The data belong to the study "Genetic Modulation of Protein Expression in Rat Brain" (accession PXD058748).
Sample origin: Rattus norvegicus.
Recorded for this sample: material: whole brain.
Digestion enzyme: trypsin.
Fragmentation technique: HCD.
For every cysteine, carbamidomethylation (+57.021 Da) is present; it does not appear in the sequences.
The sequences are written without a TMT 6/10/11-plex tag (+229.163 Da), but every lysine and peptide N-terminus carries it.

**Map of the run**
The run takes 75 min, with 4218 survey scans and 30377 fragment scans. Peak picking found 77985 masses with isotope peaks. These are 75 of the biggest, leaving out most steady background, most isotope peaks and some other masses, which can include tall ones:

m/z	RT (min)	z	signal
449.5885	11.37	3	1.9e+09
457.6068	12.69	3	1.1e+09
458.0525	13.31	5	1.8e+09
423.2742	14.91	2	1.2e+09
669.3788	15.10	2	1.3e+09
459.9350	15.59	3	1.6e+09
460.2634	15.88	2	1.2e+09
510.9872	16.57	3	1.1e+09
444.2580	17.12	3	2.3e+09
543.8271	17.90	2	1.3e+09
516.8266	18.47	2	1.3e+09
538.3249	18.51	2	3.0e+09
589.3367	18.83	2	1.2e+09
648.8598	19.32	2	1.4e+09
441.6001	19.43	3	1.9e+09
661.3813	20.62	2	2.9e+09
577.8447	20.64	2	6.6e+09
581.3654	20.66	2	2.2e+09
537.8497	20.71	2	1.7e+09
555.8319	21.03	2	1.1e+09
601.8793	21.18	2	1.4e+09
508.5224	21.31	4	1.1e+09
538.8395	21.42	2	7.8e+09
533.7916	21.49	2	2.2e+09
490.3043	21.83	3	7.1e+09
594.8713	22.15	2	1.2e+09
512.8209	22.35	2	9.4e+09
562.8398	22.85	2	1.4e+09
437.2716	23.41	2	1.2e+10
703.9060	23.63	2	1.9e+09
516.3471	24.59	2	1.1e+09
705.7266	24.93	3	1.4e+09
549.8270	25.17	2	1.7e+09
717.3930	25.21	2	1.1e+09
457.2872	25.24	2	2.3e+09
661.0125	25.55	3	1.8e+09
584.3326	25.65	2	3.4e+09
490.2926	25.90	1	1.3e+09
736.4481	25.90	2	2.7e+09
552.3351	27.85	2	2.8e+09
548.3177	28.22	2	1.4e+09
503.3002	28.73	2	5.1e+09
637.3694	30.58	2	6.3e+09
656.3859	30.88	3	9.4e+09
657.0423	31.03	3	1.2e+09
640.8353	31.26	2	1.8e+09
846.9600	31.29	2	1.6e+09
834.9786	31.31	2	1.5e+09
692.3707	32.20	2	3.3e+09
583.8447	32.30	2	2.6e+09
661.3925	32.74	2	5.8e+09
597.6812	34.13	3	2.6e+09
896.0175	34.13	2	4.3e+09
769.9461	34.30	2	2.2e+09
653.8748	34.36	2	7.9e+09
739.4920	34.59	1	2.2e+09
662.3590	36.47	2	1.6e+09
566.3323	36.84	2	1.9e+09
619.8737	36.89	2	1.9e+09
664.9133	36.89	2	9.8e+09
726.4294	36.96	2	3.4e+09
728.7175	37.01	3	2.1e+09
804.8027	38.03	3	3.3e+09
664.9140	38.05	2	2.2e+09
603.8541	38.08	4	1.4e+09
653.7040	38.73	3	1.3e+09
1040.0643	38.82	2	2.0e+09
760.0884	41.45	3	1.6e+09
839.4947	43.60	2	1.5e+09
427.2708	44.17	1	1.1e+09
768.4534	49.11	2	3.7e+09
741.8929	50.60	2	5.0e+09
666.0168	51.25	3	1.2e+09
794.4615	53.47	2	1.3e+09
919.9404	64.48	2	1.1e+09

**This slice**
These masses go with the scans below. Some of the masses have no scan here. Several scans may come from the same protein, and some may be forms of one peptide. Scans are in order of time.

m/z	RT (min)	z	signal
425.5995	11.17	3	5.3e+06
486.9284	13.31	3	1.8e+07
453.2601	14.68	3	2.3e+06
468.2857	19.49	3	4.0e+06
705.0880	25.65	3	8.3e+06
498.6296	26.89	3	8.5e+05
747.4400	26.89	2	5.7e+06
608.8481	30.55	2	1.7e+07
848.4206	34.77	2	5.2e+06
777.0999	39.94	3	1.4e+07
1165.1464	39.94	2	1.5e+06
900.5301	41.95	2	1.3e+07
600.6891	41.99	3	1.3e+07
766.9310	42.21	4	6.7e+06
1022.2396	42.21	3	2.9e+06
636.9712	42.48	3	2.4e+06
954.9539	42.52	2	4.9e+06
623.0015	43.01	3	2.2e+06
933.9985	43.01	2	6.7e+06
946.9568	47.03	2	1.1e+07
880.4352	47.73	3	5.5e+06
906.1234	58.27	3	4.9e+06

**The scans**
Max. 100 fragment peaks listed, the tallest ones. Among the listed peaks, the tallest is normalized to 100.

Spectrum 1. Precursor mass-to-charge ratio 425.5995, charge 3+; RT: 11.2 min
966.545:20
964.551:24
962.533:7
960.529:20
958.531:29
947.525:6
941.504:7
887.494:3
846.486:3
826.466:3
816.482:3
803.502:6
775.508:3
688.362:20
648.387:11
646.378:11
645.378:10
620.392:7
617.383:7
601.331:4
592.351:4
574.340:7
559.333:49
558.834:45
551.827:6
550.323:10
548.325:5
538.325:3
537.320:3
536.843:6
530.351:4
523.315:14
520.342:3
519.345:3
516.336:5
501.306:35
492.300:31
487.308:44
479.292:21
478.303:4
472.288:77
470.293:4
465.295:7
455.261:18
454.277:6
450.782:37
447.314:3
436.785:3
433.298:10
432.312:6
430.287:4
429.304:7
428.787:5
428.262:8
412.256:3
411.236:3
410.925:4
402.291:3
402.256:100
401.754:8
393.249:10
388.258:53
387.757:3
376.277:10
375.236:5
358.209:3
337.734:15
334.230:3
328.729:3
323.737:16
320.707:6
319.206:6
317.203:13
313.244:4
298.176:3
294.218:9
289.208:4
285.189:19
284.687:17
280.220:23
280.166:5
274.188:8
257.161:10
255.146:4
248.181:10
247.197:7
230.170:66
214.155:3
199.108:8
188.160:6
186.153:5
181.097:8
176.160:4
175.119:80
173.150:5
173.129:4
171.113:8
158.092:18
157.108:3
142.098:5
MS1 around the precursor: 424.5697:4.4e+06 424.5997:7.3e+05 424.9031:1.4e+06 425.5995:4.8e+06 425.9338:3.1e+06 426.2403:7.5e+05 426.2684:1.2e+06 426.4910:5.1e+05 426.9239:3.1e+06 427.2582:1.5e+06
Possible identities:
1) KSEPTVR, 99%
Protein: Jouberin (Ahi1, Q6DTM3)
Peak identities:
157.108 y1-18
158.092 y1-17
175.119 y1
230.170 intact tag
257.161 y2-17
274.188 y2
280.166 int. PTV-18
294.218 b1^2
298.176 int. PTV
328.729 b2-18^2
337.734 b2^2
358.209 y3-17
375.236 y3
393.249 b3-18^2
402.256 b3^2
450.782 b4^2
454.277 y4-18
455.261 y4-17
472.288 y4
492.300 b5-18^2
501.306 b5^2
601.331 y5
688.362 y6
775.508 a3
803.502 b3

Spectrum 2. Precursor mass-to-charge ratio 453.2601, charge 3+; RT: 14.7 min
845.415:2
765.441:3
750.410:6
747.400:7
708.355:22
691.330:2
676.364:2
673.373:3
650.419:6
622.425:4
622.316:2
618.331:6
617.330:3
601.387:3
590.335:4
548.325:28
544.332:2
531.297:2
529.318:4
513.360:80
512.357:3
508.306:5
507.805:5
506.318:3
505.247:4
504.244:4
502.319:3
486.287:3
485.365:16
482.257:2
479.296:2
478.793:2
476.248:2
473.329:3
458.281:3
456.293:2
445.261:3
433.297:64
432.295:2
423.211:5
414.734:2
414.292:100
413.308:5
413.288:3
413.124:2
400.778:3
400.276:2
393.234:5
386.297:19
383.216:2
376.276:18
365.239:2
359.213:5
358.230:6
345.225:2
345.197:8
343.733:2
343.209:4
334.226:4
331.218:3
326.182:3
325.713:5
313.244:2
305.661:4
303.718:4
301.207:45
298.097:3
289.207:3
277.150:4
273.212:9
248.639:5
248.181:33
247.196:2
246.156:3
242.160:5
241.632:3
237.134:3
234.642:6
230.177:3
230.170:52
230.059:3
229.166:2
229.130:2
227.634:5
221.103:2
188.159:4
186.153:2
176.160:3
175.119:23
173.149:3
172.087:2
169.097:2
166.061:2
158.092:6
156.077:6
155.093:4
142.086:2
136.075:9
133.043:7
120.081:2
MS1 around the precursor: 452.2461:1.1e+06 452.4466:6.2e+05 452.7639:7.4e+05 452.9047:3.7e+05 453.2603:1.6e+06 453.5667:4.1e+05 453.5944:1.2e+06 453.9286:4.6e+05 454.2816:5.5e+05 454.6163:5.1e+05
Possible identities:
1) AIVHCDGK, 99%
Protein: Amphoterin-induced protein 2 (Amigo2, Q7TNJ4)
Peak identities:
133.043 immonium C(cam)
230.170 intact tag
237.134 int. VH
273.212 a1
298.097 int. HC
301.207 b1
325.713 b4^2
376.276 y1
386.297 a2
413.124 int. HCD
414.292 b2
423.211 y5^2
433.297 y2
485.365 a3
513.360 b3
531.297 y3-17
548.325 y3
622.425 a4
650.419 b4
691.330 y4-17
708.355 y4
845.415 y5

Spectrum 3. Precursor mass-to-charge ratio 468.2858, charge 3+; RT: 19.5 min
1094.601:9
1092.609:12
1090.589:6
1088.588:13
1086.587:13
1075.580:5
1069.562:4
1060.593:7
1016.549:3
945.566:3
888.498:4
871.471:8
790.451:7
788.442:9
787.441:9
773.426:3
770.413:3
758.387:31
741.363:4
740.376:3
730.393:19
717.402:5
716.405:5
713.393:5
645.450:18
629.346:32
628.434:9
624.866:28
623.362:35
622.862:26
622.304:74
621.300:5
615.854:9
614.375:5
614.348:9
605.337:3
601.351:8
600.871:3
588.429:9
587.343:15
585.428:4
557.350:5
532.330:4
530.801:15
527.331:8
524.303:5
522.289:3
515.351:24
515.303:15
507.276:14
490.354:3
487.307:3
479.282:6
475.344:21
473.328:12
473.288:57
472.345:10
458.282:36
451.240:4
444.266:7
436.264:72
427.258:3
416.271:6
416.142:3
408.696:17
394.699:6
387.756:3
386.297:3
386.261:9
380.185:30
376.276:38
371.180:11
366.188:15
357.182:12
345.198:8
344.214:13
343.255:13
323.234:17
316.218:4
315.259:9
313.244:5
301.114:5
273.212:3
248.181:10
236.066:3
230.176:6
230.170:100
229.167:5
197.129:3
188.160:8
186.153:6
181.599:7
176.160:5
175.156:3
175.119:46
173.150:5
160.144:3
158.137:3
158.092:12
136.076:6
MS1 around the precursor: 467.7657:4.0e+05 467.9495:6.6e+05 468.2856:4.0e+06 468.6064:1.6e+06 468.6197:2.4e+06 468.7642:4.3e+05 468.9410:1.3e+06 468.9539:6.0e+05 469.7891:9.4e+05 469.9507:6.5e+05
Possible identities:
1) LDGNEIKR, 99%
Protein: Fibromodulin (Fmod, P50609)
Peak identities:
158.092 y1-17
175.119 y1
230.170 intact tag
301.114 int. GNE
315.259 a1
323.234 y3^2
343.255 b1
387.756 y4^2
416.142 int. DGNE
436.264 y5-17^2
458.282 b2
473.288 y6^2
487.307 a3
515.303 b3
515.351 y2-17
522.289 y7-17^2
530.801 y7^2
601.351 a4
628.434 y3-17
629.346 b4
730.393 a5
740.376 b5-18
741.363 b5-17
758.387 b5
871.471 b6
945.566 y6
1060.593 y7

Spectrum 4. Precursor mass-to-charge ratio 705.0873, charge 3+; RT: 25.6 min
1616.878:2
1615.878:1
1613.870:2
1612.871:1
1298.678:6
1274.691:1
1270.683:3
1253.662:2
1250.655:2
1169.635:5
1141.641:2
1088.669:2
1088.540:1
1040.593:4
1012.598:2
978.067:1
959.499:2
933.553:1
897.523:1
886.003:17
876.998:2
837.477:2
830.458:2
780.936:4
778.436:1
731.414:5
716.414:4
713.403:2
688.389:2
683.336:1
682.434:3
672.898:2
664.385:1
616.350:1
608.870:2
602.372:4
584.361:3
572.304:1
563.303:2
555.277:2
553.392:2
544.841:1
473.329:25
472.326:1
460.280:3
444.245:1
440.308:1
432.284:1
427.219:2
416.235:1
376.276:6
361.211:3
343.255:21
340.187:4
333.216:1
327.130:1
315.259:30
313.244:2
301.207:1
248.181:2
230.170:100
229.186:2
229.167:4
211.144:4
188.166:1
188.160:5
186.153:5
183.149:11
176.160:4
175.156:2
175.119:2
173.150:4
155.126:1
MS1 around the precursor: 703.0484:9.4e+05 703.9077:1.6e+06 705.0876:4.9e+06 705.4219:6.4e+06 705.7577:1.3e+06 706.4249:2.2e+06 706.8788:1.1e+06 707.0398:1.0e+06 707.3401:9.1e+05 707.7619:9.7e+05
Possible identities:
1) IPIESQQKEEPK, 99%
Protein: APC membrane recruitment protein 2 (Amer2, A0A0G2JWK6)
Peak identities:
230.170 intact tag
315.259 a1
340.187 int. PIE
343.255 b1
376.276 y1
427.219 int. PIES
440.308 b2
473.329 y2
544.841 y5^2
553.392 b3
555.277 int. PIESQ
584.361 y3-18
602.372 y3
608.870 y6^2
616.350 int. KEE
664.385 y7-17^2
672.898 y7^2
682.434 b4
683.336 int. PIESQQ
713.403 y4-18
716.414 y8^2
731.414 y4
780.936 y9^2
837.477 y10^2
876.998 y11-18^2
886.003 y11^2
897.523 b6
1088.669 y5

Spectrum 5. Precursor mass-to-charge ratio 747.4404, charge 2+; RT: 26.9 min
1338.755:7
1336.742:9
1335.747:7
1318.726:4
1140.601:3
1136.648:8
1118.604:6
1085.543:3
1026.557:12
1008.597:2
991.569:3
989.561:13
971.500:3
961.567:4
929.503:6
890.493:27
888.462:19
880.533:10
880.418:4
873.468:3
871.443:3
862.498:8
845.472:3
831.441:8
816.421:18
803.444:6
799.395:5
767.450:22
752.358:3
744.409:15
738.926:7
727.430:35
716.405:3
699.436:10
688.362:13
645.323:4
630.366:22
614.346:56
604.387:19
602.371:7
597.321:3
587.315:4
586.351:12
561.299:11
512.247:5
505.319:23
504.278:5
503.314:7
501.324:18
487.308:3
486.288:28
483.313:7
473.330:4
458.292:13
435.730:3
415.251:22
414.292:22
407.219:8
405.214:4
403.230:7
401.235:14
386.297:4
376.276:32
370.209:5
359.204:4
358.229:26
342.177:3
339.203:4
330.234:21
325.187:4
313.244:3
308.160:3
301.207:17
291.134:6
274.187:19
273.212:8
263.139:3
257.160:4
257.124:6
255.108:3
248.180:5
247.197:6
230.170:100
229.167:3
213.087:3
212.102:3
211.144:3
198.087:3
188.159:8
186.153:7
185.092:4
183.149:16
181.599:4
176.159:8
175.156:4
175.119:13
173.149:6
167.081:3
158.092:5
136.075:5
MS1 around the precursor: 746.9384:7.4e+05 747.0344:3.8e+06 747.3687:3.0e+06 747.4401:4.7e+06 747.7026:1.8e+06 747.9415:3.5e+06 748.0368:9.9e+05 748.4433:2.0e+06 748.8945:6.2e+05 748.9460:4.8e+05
Possible identities:
1) QGAQLYVEK, 99%
Protein: ubiquitinyl hydrolase 1 (Usp24, A0A8I6A2B7)
Peak identities:
136.075 immonium Y
230.170 intact tag
257.124 int. GAQ
330.234 a1
358.229 b1
370.209 int. GAQL
376.276 y1
405.214 int. QLY
415.251 b2
458.292 a3
486.288 b3
487.308 y2-18
504.278 int. QLYV
505.319 y2
586.351 a4
597.321 b4-17
604.387 y3
614.346 b4
699.436 a5
727.430 b5
738.926 p-17^2
767.450 y4
862.498 a6
873.468 b6-17
880.533 y5
890.493 b6
961.567 a7
989.561 b7
991.569 y6-17
1008.597 y6
1118.604 b8
1136.648 y8

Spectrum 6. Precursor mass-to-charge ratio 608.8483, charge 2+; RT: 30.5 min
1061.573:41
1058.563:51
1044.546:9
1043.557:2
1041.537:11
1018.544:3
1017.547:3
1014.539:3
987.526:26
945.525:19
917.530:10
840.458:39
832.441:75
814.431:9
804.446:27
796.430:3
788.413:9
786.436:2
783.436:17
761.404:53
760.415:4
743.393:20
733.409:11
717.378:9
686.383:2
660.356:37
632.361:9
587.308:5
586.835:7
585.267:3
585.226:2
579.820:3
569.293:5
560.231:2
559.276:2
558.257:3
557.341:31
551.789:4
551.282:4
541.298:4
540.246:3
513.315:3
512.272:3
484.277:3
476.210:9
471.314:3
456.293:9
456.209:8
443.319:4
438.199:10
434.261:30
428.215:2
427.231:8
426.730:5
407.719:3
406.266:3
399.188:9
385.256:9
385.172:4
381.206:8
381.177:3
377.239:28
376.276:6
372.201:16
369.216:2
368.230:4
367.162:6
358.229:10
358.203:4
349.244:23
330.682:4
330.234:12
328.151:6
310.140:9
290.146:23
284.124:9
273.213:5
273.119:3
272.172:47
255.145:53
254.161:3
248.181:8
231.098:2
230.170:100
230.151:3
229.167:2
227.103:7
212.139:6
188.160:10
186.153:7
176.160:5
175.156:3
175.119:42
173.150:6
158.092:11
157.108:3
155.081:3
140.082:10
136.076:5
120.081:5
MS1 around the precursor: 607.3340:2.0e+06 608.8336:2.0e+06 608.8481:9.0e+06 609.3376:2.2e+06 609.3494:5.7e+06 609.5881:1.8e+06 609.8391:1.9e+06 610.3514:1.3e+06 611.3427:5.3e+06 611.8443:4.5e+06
Possible identities:
1) FGPETAIPR, 99%
Protein: Coenzyme Q-binding protein COQ10 homolog B, mitochondrial (Coq10a, A0A0G2JYY6)
Peak identities:
120.081 immonium F
155.081 int. GP
157.108 y1-18
158.092 y1-17
175.119 y1
227.103 int. PE
230.170 intact tag
231.098 int. ET
254.161 y2-18
255.145 y2-17
272.172 y2
284.124 int. GPE
310.140 int. PET-18
328.151 int. PET
349.244 a1
368.230 y3-17
377.239 b1
385.172 int. GPET
385.256 y3
399.188 int. PETA
406.266 a2
434.261 b2
456.293 y4
512.272 int. PETAI
557.341 y5
632.361 a4
660.356 b4
686.383 y6
733.409 a5
743.393 b5-18
761.404 b5
783.436 y7
804.446 a6
814.431 b6-18
832.441 b6
840.458 y8
917.530 a7
945.525 b7

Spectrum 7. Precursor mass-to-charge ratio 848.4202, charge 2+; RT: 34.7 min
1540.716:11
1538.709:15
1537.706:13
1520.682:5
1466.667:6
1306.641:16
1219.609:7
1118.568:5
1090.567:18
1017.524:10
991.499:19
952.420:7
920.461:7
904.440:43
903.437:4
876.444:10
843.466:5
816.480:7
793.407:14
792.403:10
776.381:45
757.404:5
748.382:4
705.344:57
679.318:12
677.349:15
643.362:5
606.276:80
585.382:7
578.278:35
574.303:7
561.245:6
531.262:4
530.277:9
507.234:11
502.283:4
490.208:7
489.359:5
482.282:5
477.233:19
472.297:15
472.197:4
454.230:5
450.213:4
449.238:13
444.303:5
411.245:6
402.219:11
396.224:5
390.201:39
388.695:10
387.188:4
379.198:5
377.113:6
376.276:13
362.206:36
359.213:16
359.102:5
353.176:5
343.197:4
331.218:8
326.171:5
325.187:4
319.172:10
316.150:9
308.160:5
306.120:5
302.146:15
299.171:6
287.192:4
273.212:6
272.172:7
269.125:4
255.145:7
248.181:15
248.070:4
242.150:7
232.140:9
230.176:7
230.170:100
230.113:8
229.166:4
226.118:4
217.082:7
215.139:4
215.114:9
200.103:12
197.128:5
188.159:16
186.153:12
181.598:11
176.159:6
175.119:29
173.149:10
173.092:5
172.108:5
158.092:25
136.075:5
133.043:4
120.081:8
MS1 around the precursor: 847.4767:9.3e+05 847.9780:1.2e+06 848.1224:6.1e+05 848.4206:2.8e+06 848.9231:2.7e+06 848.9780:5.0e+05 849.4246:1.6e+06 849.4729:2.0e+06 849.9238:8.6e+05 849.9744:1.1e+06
Possible identities:
1) CSEVAQLTAGMSGR, 99%
Protein: ATPase family AAA domain-containing protein 3A (Atad3a, Q3KRE0)
Peak identities:
133.043 immonium C(cam)
158.092 y1-17
172.108 int. AQ-28
173.092 int. TA
175.119 y1
197.128 int. LT-18
200.103 int. AQ
215.114 y2-17
215.139 int. LT
217.082 int. SE
230.113 int. TAG
230.170 intact tag
232.140 y2
242.150 int. QL
299.171 int. VAQ
302.146 y3-17
316.150 int. SEV
319.172 y3
325.187 int. QLT-18
343.197 int. QLT
362.206 a1
387.188 int. SEVA
390.201 b1
449.238 a2
450.213 y4
477.233 b2
490.208 y5-17
507.234 y5
561.245 y6-17
606.276 b3
677.349 a4
679.318 y7
705.344 b4
748.382 a5
776.381 b5
792.403 y8
876.444 a6
903.437 y9-17
904.440 b6
920.461 y9
991.499 y10
1017.524 b7
1090.567 y11
1118.568 b8
1219.609 y12
1306.641 y13

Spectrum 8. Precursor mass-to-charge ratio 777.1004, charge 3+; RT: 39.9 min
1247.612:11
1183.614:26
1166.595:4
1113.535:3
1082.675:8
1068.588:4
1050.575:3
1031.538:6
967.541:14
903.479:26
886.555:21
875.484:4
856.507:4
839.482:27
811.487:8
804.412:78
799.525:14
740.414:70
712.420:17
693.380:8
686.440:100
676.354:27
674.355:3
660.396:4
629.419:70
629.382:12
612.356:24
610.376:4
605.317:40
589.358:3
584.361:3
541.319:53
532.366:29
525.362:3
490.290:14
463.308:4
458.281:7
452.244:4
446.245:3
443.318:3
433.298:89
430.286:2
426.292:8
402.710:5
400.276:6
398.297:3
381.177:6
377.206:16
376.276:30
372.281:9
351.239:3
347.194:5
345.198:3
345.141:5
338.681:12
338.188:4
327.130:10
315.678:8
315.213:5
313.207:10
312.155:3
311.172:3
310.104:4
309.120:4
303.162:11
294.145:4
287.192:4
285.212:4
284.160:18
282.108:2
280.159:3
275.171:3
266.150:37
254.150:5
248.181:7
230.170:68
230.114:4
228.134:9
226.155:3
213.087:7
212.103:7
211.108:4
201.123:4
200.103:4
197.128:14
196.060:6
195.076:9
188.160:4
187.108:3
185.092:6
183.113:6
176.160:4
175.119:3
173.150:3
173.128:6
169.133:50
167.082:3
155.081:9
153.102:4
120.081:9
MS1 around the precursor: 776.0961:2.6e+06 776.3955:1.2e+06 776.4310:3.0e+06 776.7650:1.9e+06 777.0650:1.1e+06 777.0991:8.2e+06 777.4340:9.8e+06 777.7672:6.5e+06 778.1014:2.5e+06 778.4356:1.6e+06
Possible identities:
1) M(+15.99)LDAQVQTDPVSIGPVGK, 99%
Protein: Isoform 3 of Breast carcinoma-amplified sequence 1 homolog (Bcas1, Q3ZB98-3) (or a close relative)
Peak identities:
155.081 int. GP
169.133 int. PV-28
173.128 int. SI-28
183.113 int. SI-18
185.092 int. DP-28
187.108 int. VS
197.128 int. PV
200.103 int. AQ
201.123 int. SI
212.103 int. QT-18
213.087 int. DP
228.134 int. QV
230.114 int. QT
230.170 intact tag
254.150 int. GPV
266.150 int. PVS-18
284.160 int. PVS
311.172 int. GPVG
312.155 int. DPV
315.213 y4^2
327.130 int. QTD-18
345.141 int. QTD
376.276 y1
377.206 b1
426.292 b2-64
433.298 y2
490.290 b2
532.366 y3
541.319 b3-64
605.317 b3
612.356 b4-64
629.419 y4
676.354 b4
686.440 y5
740.414 b5-64
799.525 y6
804.412 b5
839.482 b6-64
875.484 a6
886.555 y7
903.479 b6
967.541 b7-64
1031.538 b7
1068.588 b8-64
1082.675 y9
1183.614 b9-64
1247.612 b9

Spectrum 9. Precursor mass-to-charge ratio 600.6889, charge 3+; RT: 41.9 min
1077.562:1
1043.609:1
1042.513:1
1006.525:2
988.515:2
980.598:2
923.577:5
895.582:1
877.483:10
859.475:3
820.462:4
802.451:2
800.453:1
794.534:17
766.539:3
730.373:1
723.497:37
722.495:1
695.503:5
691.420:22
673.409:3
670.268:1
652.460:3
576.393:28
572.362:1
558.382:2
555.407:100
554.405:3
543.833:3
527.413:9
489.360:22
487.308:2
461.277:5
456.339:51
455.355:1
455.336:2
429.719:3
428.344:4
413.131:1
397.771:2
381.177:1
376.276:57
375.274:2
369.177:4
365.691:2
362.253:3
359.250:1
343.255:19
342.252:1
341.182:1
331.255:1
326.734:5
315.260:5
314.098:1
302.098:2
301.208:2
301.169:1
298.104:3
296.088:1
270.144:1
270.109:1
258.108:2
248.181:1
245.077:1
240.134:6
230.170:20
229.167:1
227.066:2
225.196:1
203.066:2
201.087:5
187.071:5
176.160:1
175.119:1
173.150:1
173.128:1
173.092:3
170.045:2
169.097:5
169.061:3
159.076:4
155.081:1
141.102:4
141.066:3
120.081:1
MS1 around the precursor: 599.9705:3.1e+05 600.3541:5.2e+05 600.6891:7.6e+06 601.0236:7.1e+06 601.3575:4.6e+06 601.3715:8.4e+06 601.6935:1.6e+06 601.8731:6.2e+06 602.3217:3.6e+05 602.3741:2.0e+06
Possible identities:
1) LLVPAAEGEDSLK, 99%
Protein: KH domain-containing RNA-binding protein QKI (Qki, Q91XU1)
Peak identities:
141.102 int. PA-28
159.076 int. EG-28
169.061 int. EG-18
169.097 int. PA
173.092 int. AE-28
187.071 int. EG
201.087 int. AE
203.066 int. DS
227.066 int. ED-18
230.170 intact tag
240.134 int. PAA
245.077 int. ED
258.108 int. AEG
302.098 int. GED
315.260 a1
343.255 b1
359.250 y1-17
369.177 int. PAAE
376.276 y1
428.344 a2
456.339 b2
489.360 y2
527.413 a3
555.407 b3
558.382 y3-18
576.393 y3
652.460 b4
673.409 y4-18
691.420 y4
695.503 a5
723.497 b5
766.539 a6
794.534 b6
802.451 y5-18
820.462 y5
859.475 y6-18
877.483 y6
895.582 a7
923.577 b7
980.598 b8
988.515 y7-18
1006.525 y7
1077.562 y8

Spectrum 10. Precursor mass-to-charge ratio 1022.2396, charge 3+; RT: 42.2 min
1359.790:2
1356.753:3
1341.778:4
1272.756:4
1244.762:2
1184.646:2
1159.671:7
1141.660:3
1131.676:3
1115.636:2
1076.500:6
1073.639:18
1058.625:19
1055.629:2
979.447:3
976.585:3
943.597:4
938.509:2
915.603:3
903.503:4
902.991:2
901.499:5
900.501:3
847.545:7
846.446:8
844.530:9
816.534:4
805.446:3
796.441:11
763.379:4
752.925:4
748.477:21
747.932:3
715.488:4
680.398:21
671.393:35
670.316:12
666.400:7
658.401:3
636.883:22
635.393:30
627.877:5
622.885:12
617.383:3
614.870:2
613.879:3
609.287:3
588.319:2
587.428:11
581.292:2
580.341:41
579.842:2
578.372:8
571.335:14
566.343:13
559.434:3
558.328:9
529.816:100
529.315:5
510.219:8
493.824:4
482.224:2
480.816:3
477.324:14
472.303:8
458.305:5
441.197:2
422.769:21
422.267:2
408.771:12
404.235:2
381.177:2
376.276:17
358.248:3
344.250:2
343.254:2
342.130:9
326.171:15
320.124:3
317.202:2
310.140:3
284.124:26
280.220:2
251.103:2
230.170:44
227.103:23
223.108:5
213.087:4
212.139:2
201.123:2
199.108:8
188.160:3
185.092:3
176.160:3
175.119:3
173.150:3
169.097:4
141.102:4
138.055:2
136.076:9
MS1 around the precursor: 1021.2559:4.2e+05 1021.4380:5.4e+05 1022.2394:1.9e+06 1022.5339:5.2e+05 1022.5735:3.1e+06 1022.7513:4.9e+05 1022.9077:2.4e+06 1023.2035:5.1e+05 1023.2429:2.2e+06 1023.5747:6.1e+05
Possible identities:
1) KQEVDTLSYSVPADPEVLGTTK, 99%
Protein: Isoform 3 of Breast carcinoma-amplified sequence 1 homolog (Bcas1, Q3ZB98-3) (or a close relative)
Peak identities:
136.076 immonium Y
141.102 int. PA-28
169.097 int. PA
185.092 int. DP-28
199.108 int. PE-28
201.123 int. LS
213.087 int. DP
223.108 int. SY-28
227.103 int. PE
230.170 intact tag
251.103 int. SY
284.124 int. PAD
326.171 int. PEV
342.130 int. DPE
358.248 b2^2
376.276 y1
381.177 int. PADP
422.769 b3^2
441.197 int. DPEV
472.303 b4^2
477.324 y2
510.219 int. PADPE
529.816 b5^2
559.434 a1
571.335 b6-18^2
578.372 y3
580.341 b6^2
587.428 b1
609.287 int. PADPEV
617.383 y4-18
627.877 b7-18^2
635.393 y4
636.883 b7^2
671.393 b8-18^2
680.398 b8^2
715.488 b2
748.477 y5
752.925 b9-18^2
796.441 b10-18^2
805.446 b10^2
816.534 a3
844.530 b3
847.545 y6
903.503 b12^2
915.603 a4
943.597 b4
976.585 y7
1055.629 y8-18
1058.625 b5
1073.639 y8
1131.676 a6
1141.660 b6-18
1159.671 b6
1244.762 a7
1272.756 b7
1341.778 b8-18
1356.753 y11
1359.790 b8
Probably co-isolated: SSSTGNLLDKDDLALPPPDYGTSSR [z=3] - y1 175.119, b2 404.235, y6 670.316, b6 763.379, y9 979.447, y10 1076.500

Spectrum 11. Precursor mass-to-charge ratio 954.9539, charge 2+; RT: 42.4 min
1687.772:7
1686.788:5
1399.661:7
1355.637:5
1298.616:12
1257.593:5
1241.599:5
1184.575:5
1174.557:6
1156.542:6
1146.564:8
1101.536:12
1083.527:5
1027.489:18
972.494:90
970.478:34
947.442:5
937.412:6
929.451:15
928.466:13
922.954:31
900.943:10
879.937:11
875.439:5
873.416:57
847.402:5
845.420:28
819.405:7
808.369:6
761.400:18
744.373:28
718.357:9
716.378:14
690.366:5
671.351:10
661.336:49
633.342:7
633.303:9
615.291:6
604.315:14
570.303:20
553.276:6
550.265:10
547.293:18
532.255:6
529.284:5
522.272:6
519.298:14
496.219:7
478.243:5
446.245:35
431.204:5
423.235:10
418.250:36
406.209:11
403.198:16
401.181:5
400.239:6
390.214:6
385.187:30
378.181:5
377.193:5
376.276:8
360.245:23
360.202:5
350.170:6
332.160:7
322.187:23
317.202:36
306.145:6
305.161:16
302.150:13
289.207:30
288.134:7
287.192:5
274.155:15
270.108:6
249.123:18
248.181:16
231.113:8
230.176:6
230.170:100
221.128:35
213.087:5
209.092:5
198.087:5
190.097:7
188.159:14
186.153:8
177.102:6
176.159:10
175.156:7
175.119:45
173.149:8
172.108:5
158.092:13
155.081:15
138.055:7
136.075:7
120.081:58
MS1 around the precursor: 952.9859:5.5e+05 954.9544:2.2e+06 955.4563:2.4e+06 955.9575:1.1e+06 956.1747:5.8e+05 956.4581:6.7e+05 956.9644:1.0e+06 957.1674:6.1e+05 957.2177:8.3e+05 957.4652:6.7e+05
Possible identities:
1) SETGGM(+15.99)EPGFTFTFR, 99%
Protein: DnaJ heat shock protein family (Hsp40) member B2 (Dnajb2, A0A8I6A3U5)
Peak identities:
120.081 immonium F
158.092 y1-17
175.119 y1
230.170 intact tag
288.134 int. GFT-18
289.207 a1
302.150 int. PGF
305.161 y2-17
306.145 int. GFT
317.202 b1
322.187 y2
332.160 int. TFT-18
350.170 int. TFT
403.198 int. PGFT
406.209 y3-17
418.250 a2
423.235 y3
446.245 b2
519.298 a3
529.284 b3-18
547.293 b3
550.265 int. PGFTF
553.276 y4-17
570.303 y4
604.315 b4
633.342 a5
661.336 b5
671.351 y5
744.373 b6-64
808.369 b6
873.416 b7-64
875.439 y7
922.954 p-64^2
937.412 b7
972.494 y8
1027.489 b9-64
1083.527 y9-18
1101.536 y9
1174.557 b10-64
1184.575 y10-64
1241.599 y11-64
1298.616 y12-64
1399.661 y13-64

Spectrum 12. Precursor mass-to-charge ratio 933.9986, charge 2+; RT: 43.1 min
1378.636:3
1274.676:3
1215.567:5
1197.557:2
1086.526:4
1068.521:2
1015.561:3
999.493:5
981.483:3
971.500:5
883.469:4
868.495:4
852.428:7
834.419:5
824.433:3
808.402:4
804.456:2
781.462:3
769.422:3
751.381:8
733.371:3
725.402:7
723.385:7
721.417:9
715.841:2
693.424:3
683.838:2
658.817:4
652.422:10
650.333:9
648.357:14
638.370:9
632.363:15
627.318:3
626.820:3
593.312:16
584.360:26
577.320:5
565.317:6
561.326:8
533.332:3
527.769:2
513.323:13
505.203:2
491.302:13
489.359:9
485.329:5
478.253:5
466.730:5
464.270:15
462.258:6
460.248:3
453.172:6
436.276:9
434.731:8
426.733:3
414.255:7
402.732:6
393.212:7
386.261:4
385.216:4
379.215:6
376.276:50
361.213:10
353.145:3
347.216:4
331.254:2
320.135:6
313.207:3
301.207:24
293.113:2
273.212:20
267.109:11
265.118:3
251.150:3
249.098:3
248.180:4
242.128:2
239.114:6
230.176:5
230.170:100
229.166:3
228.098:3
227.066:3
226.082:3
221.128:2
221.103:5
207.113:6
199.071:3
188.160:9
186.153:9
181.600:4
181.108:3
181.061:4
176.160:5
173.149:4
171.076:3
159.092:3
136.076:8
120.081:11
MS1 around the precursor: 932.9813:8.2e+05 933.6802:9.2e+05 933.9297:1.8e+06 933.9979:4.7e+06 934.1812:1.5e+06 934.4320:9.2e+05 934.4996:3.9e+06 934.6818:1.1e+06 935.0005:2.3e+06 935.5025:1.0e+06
Possible identities:
1) AYEGTTFSEYLK, 99%
Protein: Rab proteins geranylgeranyltransferase component A 1 (Chm, P37727)
Peak identities:
120.081 immonium F
136.076 immonium Y
230.170 intact tag
273.212 a1
301.207 b1
376.276 y1
436.276 a2
464.270 b2
489.359 y2
565.317 a3
593.312 b3
650.333 b4
652.422 y3
723.385 a5
733.371 b5-18
751.381 b5
781.462 y4
824.433 a6
834.419 b6-18
852.428 b6
868.495 y5
971.500 a7
981.483 b7-18
999.493 b7
1015.561 y6
1068.521 b8-18
1086.526 b8
1197.557 b9-18
1215.567 b9
1274.676 y9
1378.636 b10

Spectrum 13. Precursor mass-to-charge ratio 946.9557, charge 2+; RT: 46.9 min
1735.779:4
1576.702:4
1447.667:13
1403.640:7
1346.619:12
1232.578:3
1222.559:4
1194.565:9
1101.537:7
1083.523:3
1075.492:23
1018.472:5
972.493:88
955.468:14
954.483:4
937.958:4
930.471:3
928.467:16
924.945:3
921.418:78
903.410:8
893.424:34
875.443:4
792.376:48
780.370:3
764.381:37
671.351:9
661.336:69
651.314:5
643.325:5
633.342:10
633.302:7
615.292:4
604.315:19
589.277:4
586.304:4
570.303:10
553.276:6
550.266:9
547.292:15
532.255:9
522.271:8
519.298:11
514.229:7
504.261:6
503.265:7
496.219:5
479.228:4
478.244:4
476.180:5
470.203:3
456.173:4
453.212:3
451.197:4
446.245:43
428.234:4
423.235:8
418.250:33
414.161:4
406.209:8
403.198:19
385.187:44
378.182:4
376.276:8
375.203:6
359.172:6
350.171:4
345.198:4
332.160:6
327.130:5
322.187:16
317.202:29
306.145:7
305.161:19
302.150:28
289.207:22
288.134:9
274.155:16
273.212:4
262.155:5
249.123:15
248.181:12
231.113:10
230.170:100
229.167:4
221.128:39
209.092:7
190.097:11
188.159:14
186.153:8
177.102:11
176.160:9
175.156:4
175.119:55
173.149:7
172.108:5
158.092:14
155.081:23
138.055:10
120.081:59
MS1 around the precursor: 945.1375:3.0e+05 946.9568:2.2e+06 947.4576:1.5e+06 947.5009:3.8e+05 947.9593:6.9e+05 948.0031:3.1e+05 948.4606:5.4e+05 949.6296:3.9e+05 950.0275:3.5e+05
Compared with scan 11, this peptide measures about 16.00 Da lighter. Recurring here: scan 11's y1, y2, y3, y4, y5, y7, y8 and y9. Moved by the same mass: that scan's b6 to 792.376, b7 to 921.418.
Possible identities:
1) SETGGMEPGFTFTFR, 99%
Protein: DnaJ heat shock protein family (Hsp40) member B2 (Dnajb2, A0A8I6A3U5)
Peak identities:
120.081 immonium F
155.081 int. PG
158.092 y1-17
175.119 y1
221.128 int. FT-28
230.170 intact tag
231.113 int. FT-18
249.123 int. FT
288.134 int. GFT-18
289.207 a1
302.150 int. PGF
305.161 y2-17
306.145 int. GFT
317.202 b1
322.187 y2
332.160 int. TFT-18
350.171 int. TFT
403.198 int. PGFT
406.209 y3-17
418.250 a2
423.235 y3
428.234 b2-18
446.245 b2
453.212 int. GFTF
519.298 a3
547.292 b3
550.266 int. PGFTF
553.276 y4-17
570.303 y4
586.304 b4-18
604.315 b4
633.342 a5
643.325 b5-18
651.314 int. PGFTFT
661.336 b5
671.351 y5
764.381 a6
792.376 b6
875.443 y7
893.424 a7
903.410 b7-18
921.418 b7
937.958 p-18^2
954.483 y8-18
955.468 y8-17
972.493 y8
1018.472 b8
1075.492 b9
1083.523 y9-18
1101.537 y9
1194.565 a10
1222.559 b10
1232.578 y10
1346.619 y12
1447.667 y13
1576.702 y14

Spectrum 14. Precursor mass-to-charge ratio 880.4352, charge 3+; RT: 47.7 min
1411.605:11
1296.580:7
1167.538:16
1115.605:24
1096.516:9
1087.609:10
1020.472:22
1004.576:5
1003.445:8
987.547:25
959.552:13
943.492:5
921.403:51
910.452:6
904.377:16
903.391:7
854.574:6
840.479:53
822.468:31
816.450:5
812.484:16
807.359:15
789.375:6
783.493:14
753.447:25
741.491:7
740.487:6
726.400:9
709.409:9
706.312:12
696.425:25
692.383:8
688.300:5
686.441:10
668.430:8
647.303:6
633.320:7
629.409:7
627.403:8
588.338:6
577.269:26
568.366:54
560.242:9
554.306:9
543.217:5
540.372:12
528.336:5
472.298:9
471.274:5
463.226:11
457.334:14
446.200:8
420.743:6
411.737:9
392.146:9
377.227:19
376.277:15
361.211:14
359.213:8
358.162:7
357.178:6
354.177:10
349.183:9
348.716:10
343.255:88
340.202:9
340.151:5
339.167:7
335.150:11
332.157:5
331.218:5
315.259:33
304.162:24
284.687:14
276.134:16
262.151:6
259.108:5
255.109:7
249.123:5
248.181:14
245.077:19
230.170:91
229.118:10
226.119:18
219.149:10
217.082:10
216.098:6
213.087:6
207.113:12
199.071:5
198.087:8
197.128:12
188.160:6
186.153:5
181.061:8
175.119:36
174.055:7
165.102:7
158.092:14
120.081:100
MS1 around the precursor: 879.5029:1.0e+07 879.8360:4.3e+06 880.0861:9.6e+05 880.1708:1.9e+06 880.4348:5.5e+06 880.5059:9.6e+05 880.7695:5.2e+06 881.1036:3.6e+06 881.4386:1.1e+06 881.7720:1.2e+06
Possible identities:
1) LPQQGSFQIDEFVNTENNSSR, 99%
Protein: Jouberin (Ahi1, Q6DTM3)
Peak identities:
120.081 immonium F
158.092 y1-17
175.119 y1
198.087 int. NT-18
216.098 int. NT
217.082 int. DE-28
226.119 int. PQ
229.118 int. ID
230.170 intact tag
245.077 int. DE
262.151 y2
276.134 int. FQ
315.259 a1
332.157 y3-17
340.151 int. IDE-18
343.255 b1
349.183 y3
354.177 int. PQQ
357.178 int. QID
358.162 int. IDE
392.146 int. DEF
446.200 y4-17
463.226 y4
540.372 a3
560.242 y5-17
568.366 b3
577.269 y5
668.430 a4
688.300 y6-18
696.425 b4
706.312 y6
753.447 b5
807.359 y7
812.484 a6
822.468 b6-18
840.479 b6
903.391 y8-18
904.377 y8-17
921.403 y8
959.552 a7
987.547 b7
1003.445 y9-17
1020.472 y9
1087.609 a8
1115.605 b8
1167.538 y10
1296.580 y11
1411.605 y12

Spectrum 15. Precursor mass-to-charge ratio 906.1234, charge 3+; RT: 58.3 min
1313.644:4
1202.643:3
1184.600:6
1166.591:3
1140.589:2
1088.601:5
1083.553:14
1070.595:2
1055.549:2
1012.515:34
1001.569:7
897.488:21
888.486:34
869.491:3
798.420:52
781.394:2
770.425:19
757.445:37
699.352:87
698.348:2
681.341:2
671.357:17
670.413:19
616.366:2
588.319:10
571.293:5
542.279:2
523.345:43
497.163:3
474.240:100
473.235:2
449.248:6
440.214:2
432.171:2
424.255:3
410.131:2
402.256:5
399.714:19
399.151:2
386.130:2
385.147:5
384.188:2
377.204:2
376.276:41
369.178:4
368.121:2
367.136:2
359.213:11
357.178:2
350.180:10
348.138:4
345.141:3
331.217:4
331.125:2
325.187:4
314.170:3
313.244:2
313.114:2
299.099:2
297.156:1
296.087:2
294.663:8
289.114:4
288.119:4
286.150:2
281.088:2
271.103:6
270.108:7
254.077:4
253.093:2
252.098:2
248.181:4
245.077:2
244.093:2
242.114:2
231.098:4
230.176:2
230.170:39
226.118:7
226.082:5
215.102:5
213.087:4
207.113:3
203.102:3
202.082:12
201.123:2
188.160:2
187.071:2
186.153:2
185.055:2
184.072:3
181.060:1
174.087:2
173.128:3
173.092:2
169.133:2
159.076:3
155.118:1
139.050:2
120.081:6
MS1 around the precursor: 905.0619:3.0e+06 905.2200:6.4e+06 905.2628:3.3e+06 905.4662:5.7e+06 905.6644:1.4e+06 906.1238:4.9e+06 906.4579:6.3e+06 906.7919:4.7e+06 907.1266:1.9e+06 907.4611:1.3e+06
Possible identities:
1) EDPQVVDATENSNSIMSFFK, 99%
Protein: Isoform 3 of Breast carcinoma-amplified sequence 1 homolog (Bcas1, Q3ZB98-3) (or a close relative)
Peak identities:
120.081 immonium F
159.076 int. DA-28
173.092 int. AT
173.128 int. SI-28
174.087 int. NS-28
184.072 int. NS-18
187.071 int. DA
201.123 int. SI
202.082 int. NS
203.102 int. TE-28
213.087 int. DP
215.102 int. VD
226.082 int. EN-18
226.118 int. PQ
230.170 intact tag
231.098 int. TE
244.093 int. EN
270.108 int. DAT-18
271.103 int. SNS-18
288.119 int. DAT
289.114 int. SNS
313.114 int. ENS-18
314.170 int. VVD
325.187 int. PQV
331.125 int. ENS
331.217 a1
345.141 int. TEN
359.213 b1
376.276 y1
424.255 int. PQVV
432.171 int. TENS
440.214 int. DPQV
474.240 b2
523.345 y2
571.293 b3
670.413 y3
671.357 a4
681.341 b4-18
699.352 b4
757.445 y4
770.425 a5
781.394 b5-17
798.420 b5
869.491 a6
888.486 y5
897.488 b6
1001.569 y6
1012.515 b7
1070.595 y7-18
1083.553 b8
1088.601 y7
1166.591 b9-18
1184.600 b9
1202.643 y8
1313.644 b10

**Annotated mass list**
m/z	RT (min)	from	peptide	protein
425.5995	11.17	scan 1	KSEPTVR	Ahi1
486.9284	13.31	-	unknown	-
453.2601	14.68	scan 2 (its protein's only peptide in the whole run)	AIVHCDGK	Amigo2 (rests on one peptide)
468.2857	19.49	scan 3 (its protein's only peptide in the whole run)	LDGNEIKR	Fmod (rests on one peptide)
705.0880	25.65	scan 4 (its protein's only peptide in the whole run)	IPIESQQKEEPK	Amer2 (rests on one peptide)
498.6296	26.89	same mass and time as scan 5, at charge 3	QGAQLYVEK	Usp24
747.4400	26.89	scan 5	QGAQLYVEK	Usp24
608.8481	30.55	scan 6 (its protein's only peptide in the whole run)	FGPETAIPR	Coq10a (rests on one peptide)
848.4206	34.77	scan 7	CSEVAQLTAGMSGR	Atad3a
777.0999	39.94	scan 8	M(+15.99)LDAQVQTDPVSIGPVGK	Bcas1 (or a close relative)
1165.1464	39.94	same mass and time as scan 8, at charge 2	M(+15.99)LDAQVQTDPVSIGPVGK	Bcas1 (or a close relative)
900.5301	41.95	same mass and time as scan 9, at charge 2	LLVPAAEGEDSLK	Qki
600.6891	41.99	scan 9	LLVPAAEGEDSLK	Qki
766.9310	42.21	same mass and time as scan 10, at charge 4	KQEVDTLSYSVPADPEVLGTTK	Bcas1 (or a close relative)
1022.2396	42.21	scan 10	KQEVDTLSYSVPADPEVLGTTK	Bcas1 (or a close relative)
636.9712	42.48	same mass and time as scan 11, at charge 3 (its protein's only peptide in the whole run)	SETGGM(+15.99)EPGFTFTFR	Dnajb2 (rests on one peptide)
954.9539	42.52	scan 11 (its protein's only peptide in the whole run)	SETGGM(+15.99)EPGFTFTFR	Dnajb2 (rests on one peptide)
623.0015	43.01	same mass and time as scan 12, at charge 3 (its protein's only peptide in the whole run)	AYEGTTFSEYLK	Chm (rests on one peptide)
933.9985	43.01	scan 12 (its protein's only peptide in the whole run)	AYEGTTFSEYLK	Chm (rests on one peptide)
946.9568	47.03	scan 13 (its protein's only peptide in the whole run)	SETGGMEPGFTFTFR	Dnajb2 (rests on one peptide)
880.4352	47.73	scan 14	LPQQGSFQIDEFVNTENNSSR	Ahi1
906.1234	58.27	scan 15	EDPQVVDATENSNSIMSFFK	Bcas1 (or a close relative)

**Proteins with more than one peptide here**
- Scans 1 and 14: 2 peptides of Jouberin (Ahi1, Q6DTM3). These scans cover residues 806-826 and 1035-1041 of its 1047 residues.
- Scans 8, 10 and 15: 3 peptides of Isoform 3 of Breast carcinoma-amplified sequence 1 homolog (Bcas1, Q3ZB98-3). These scans cover residues 251-292 and 537-554 of its 556 residues. Each could also come from a close relative.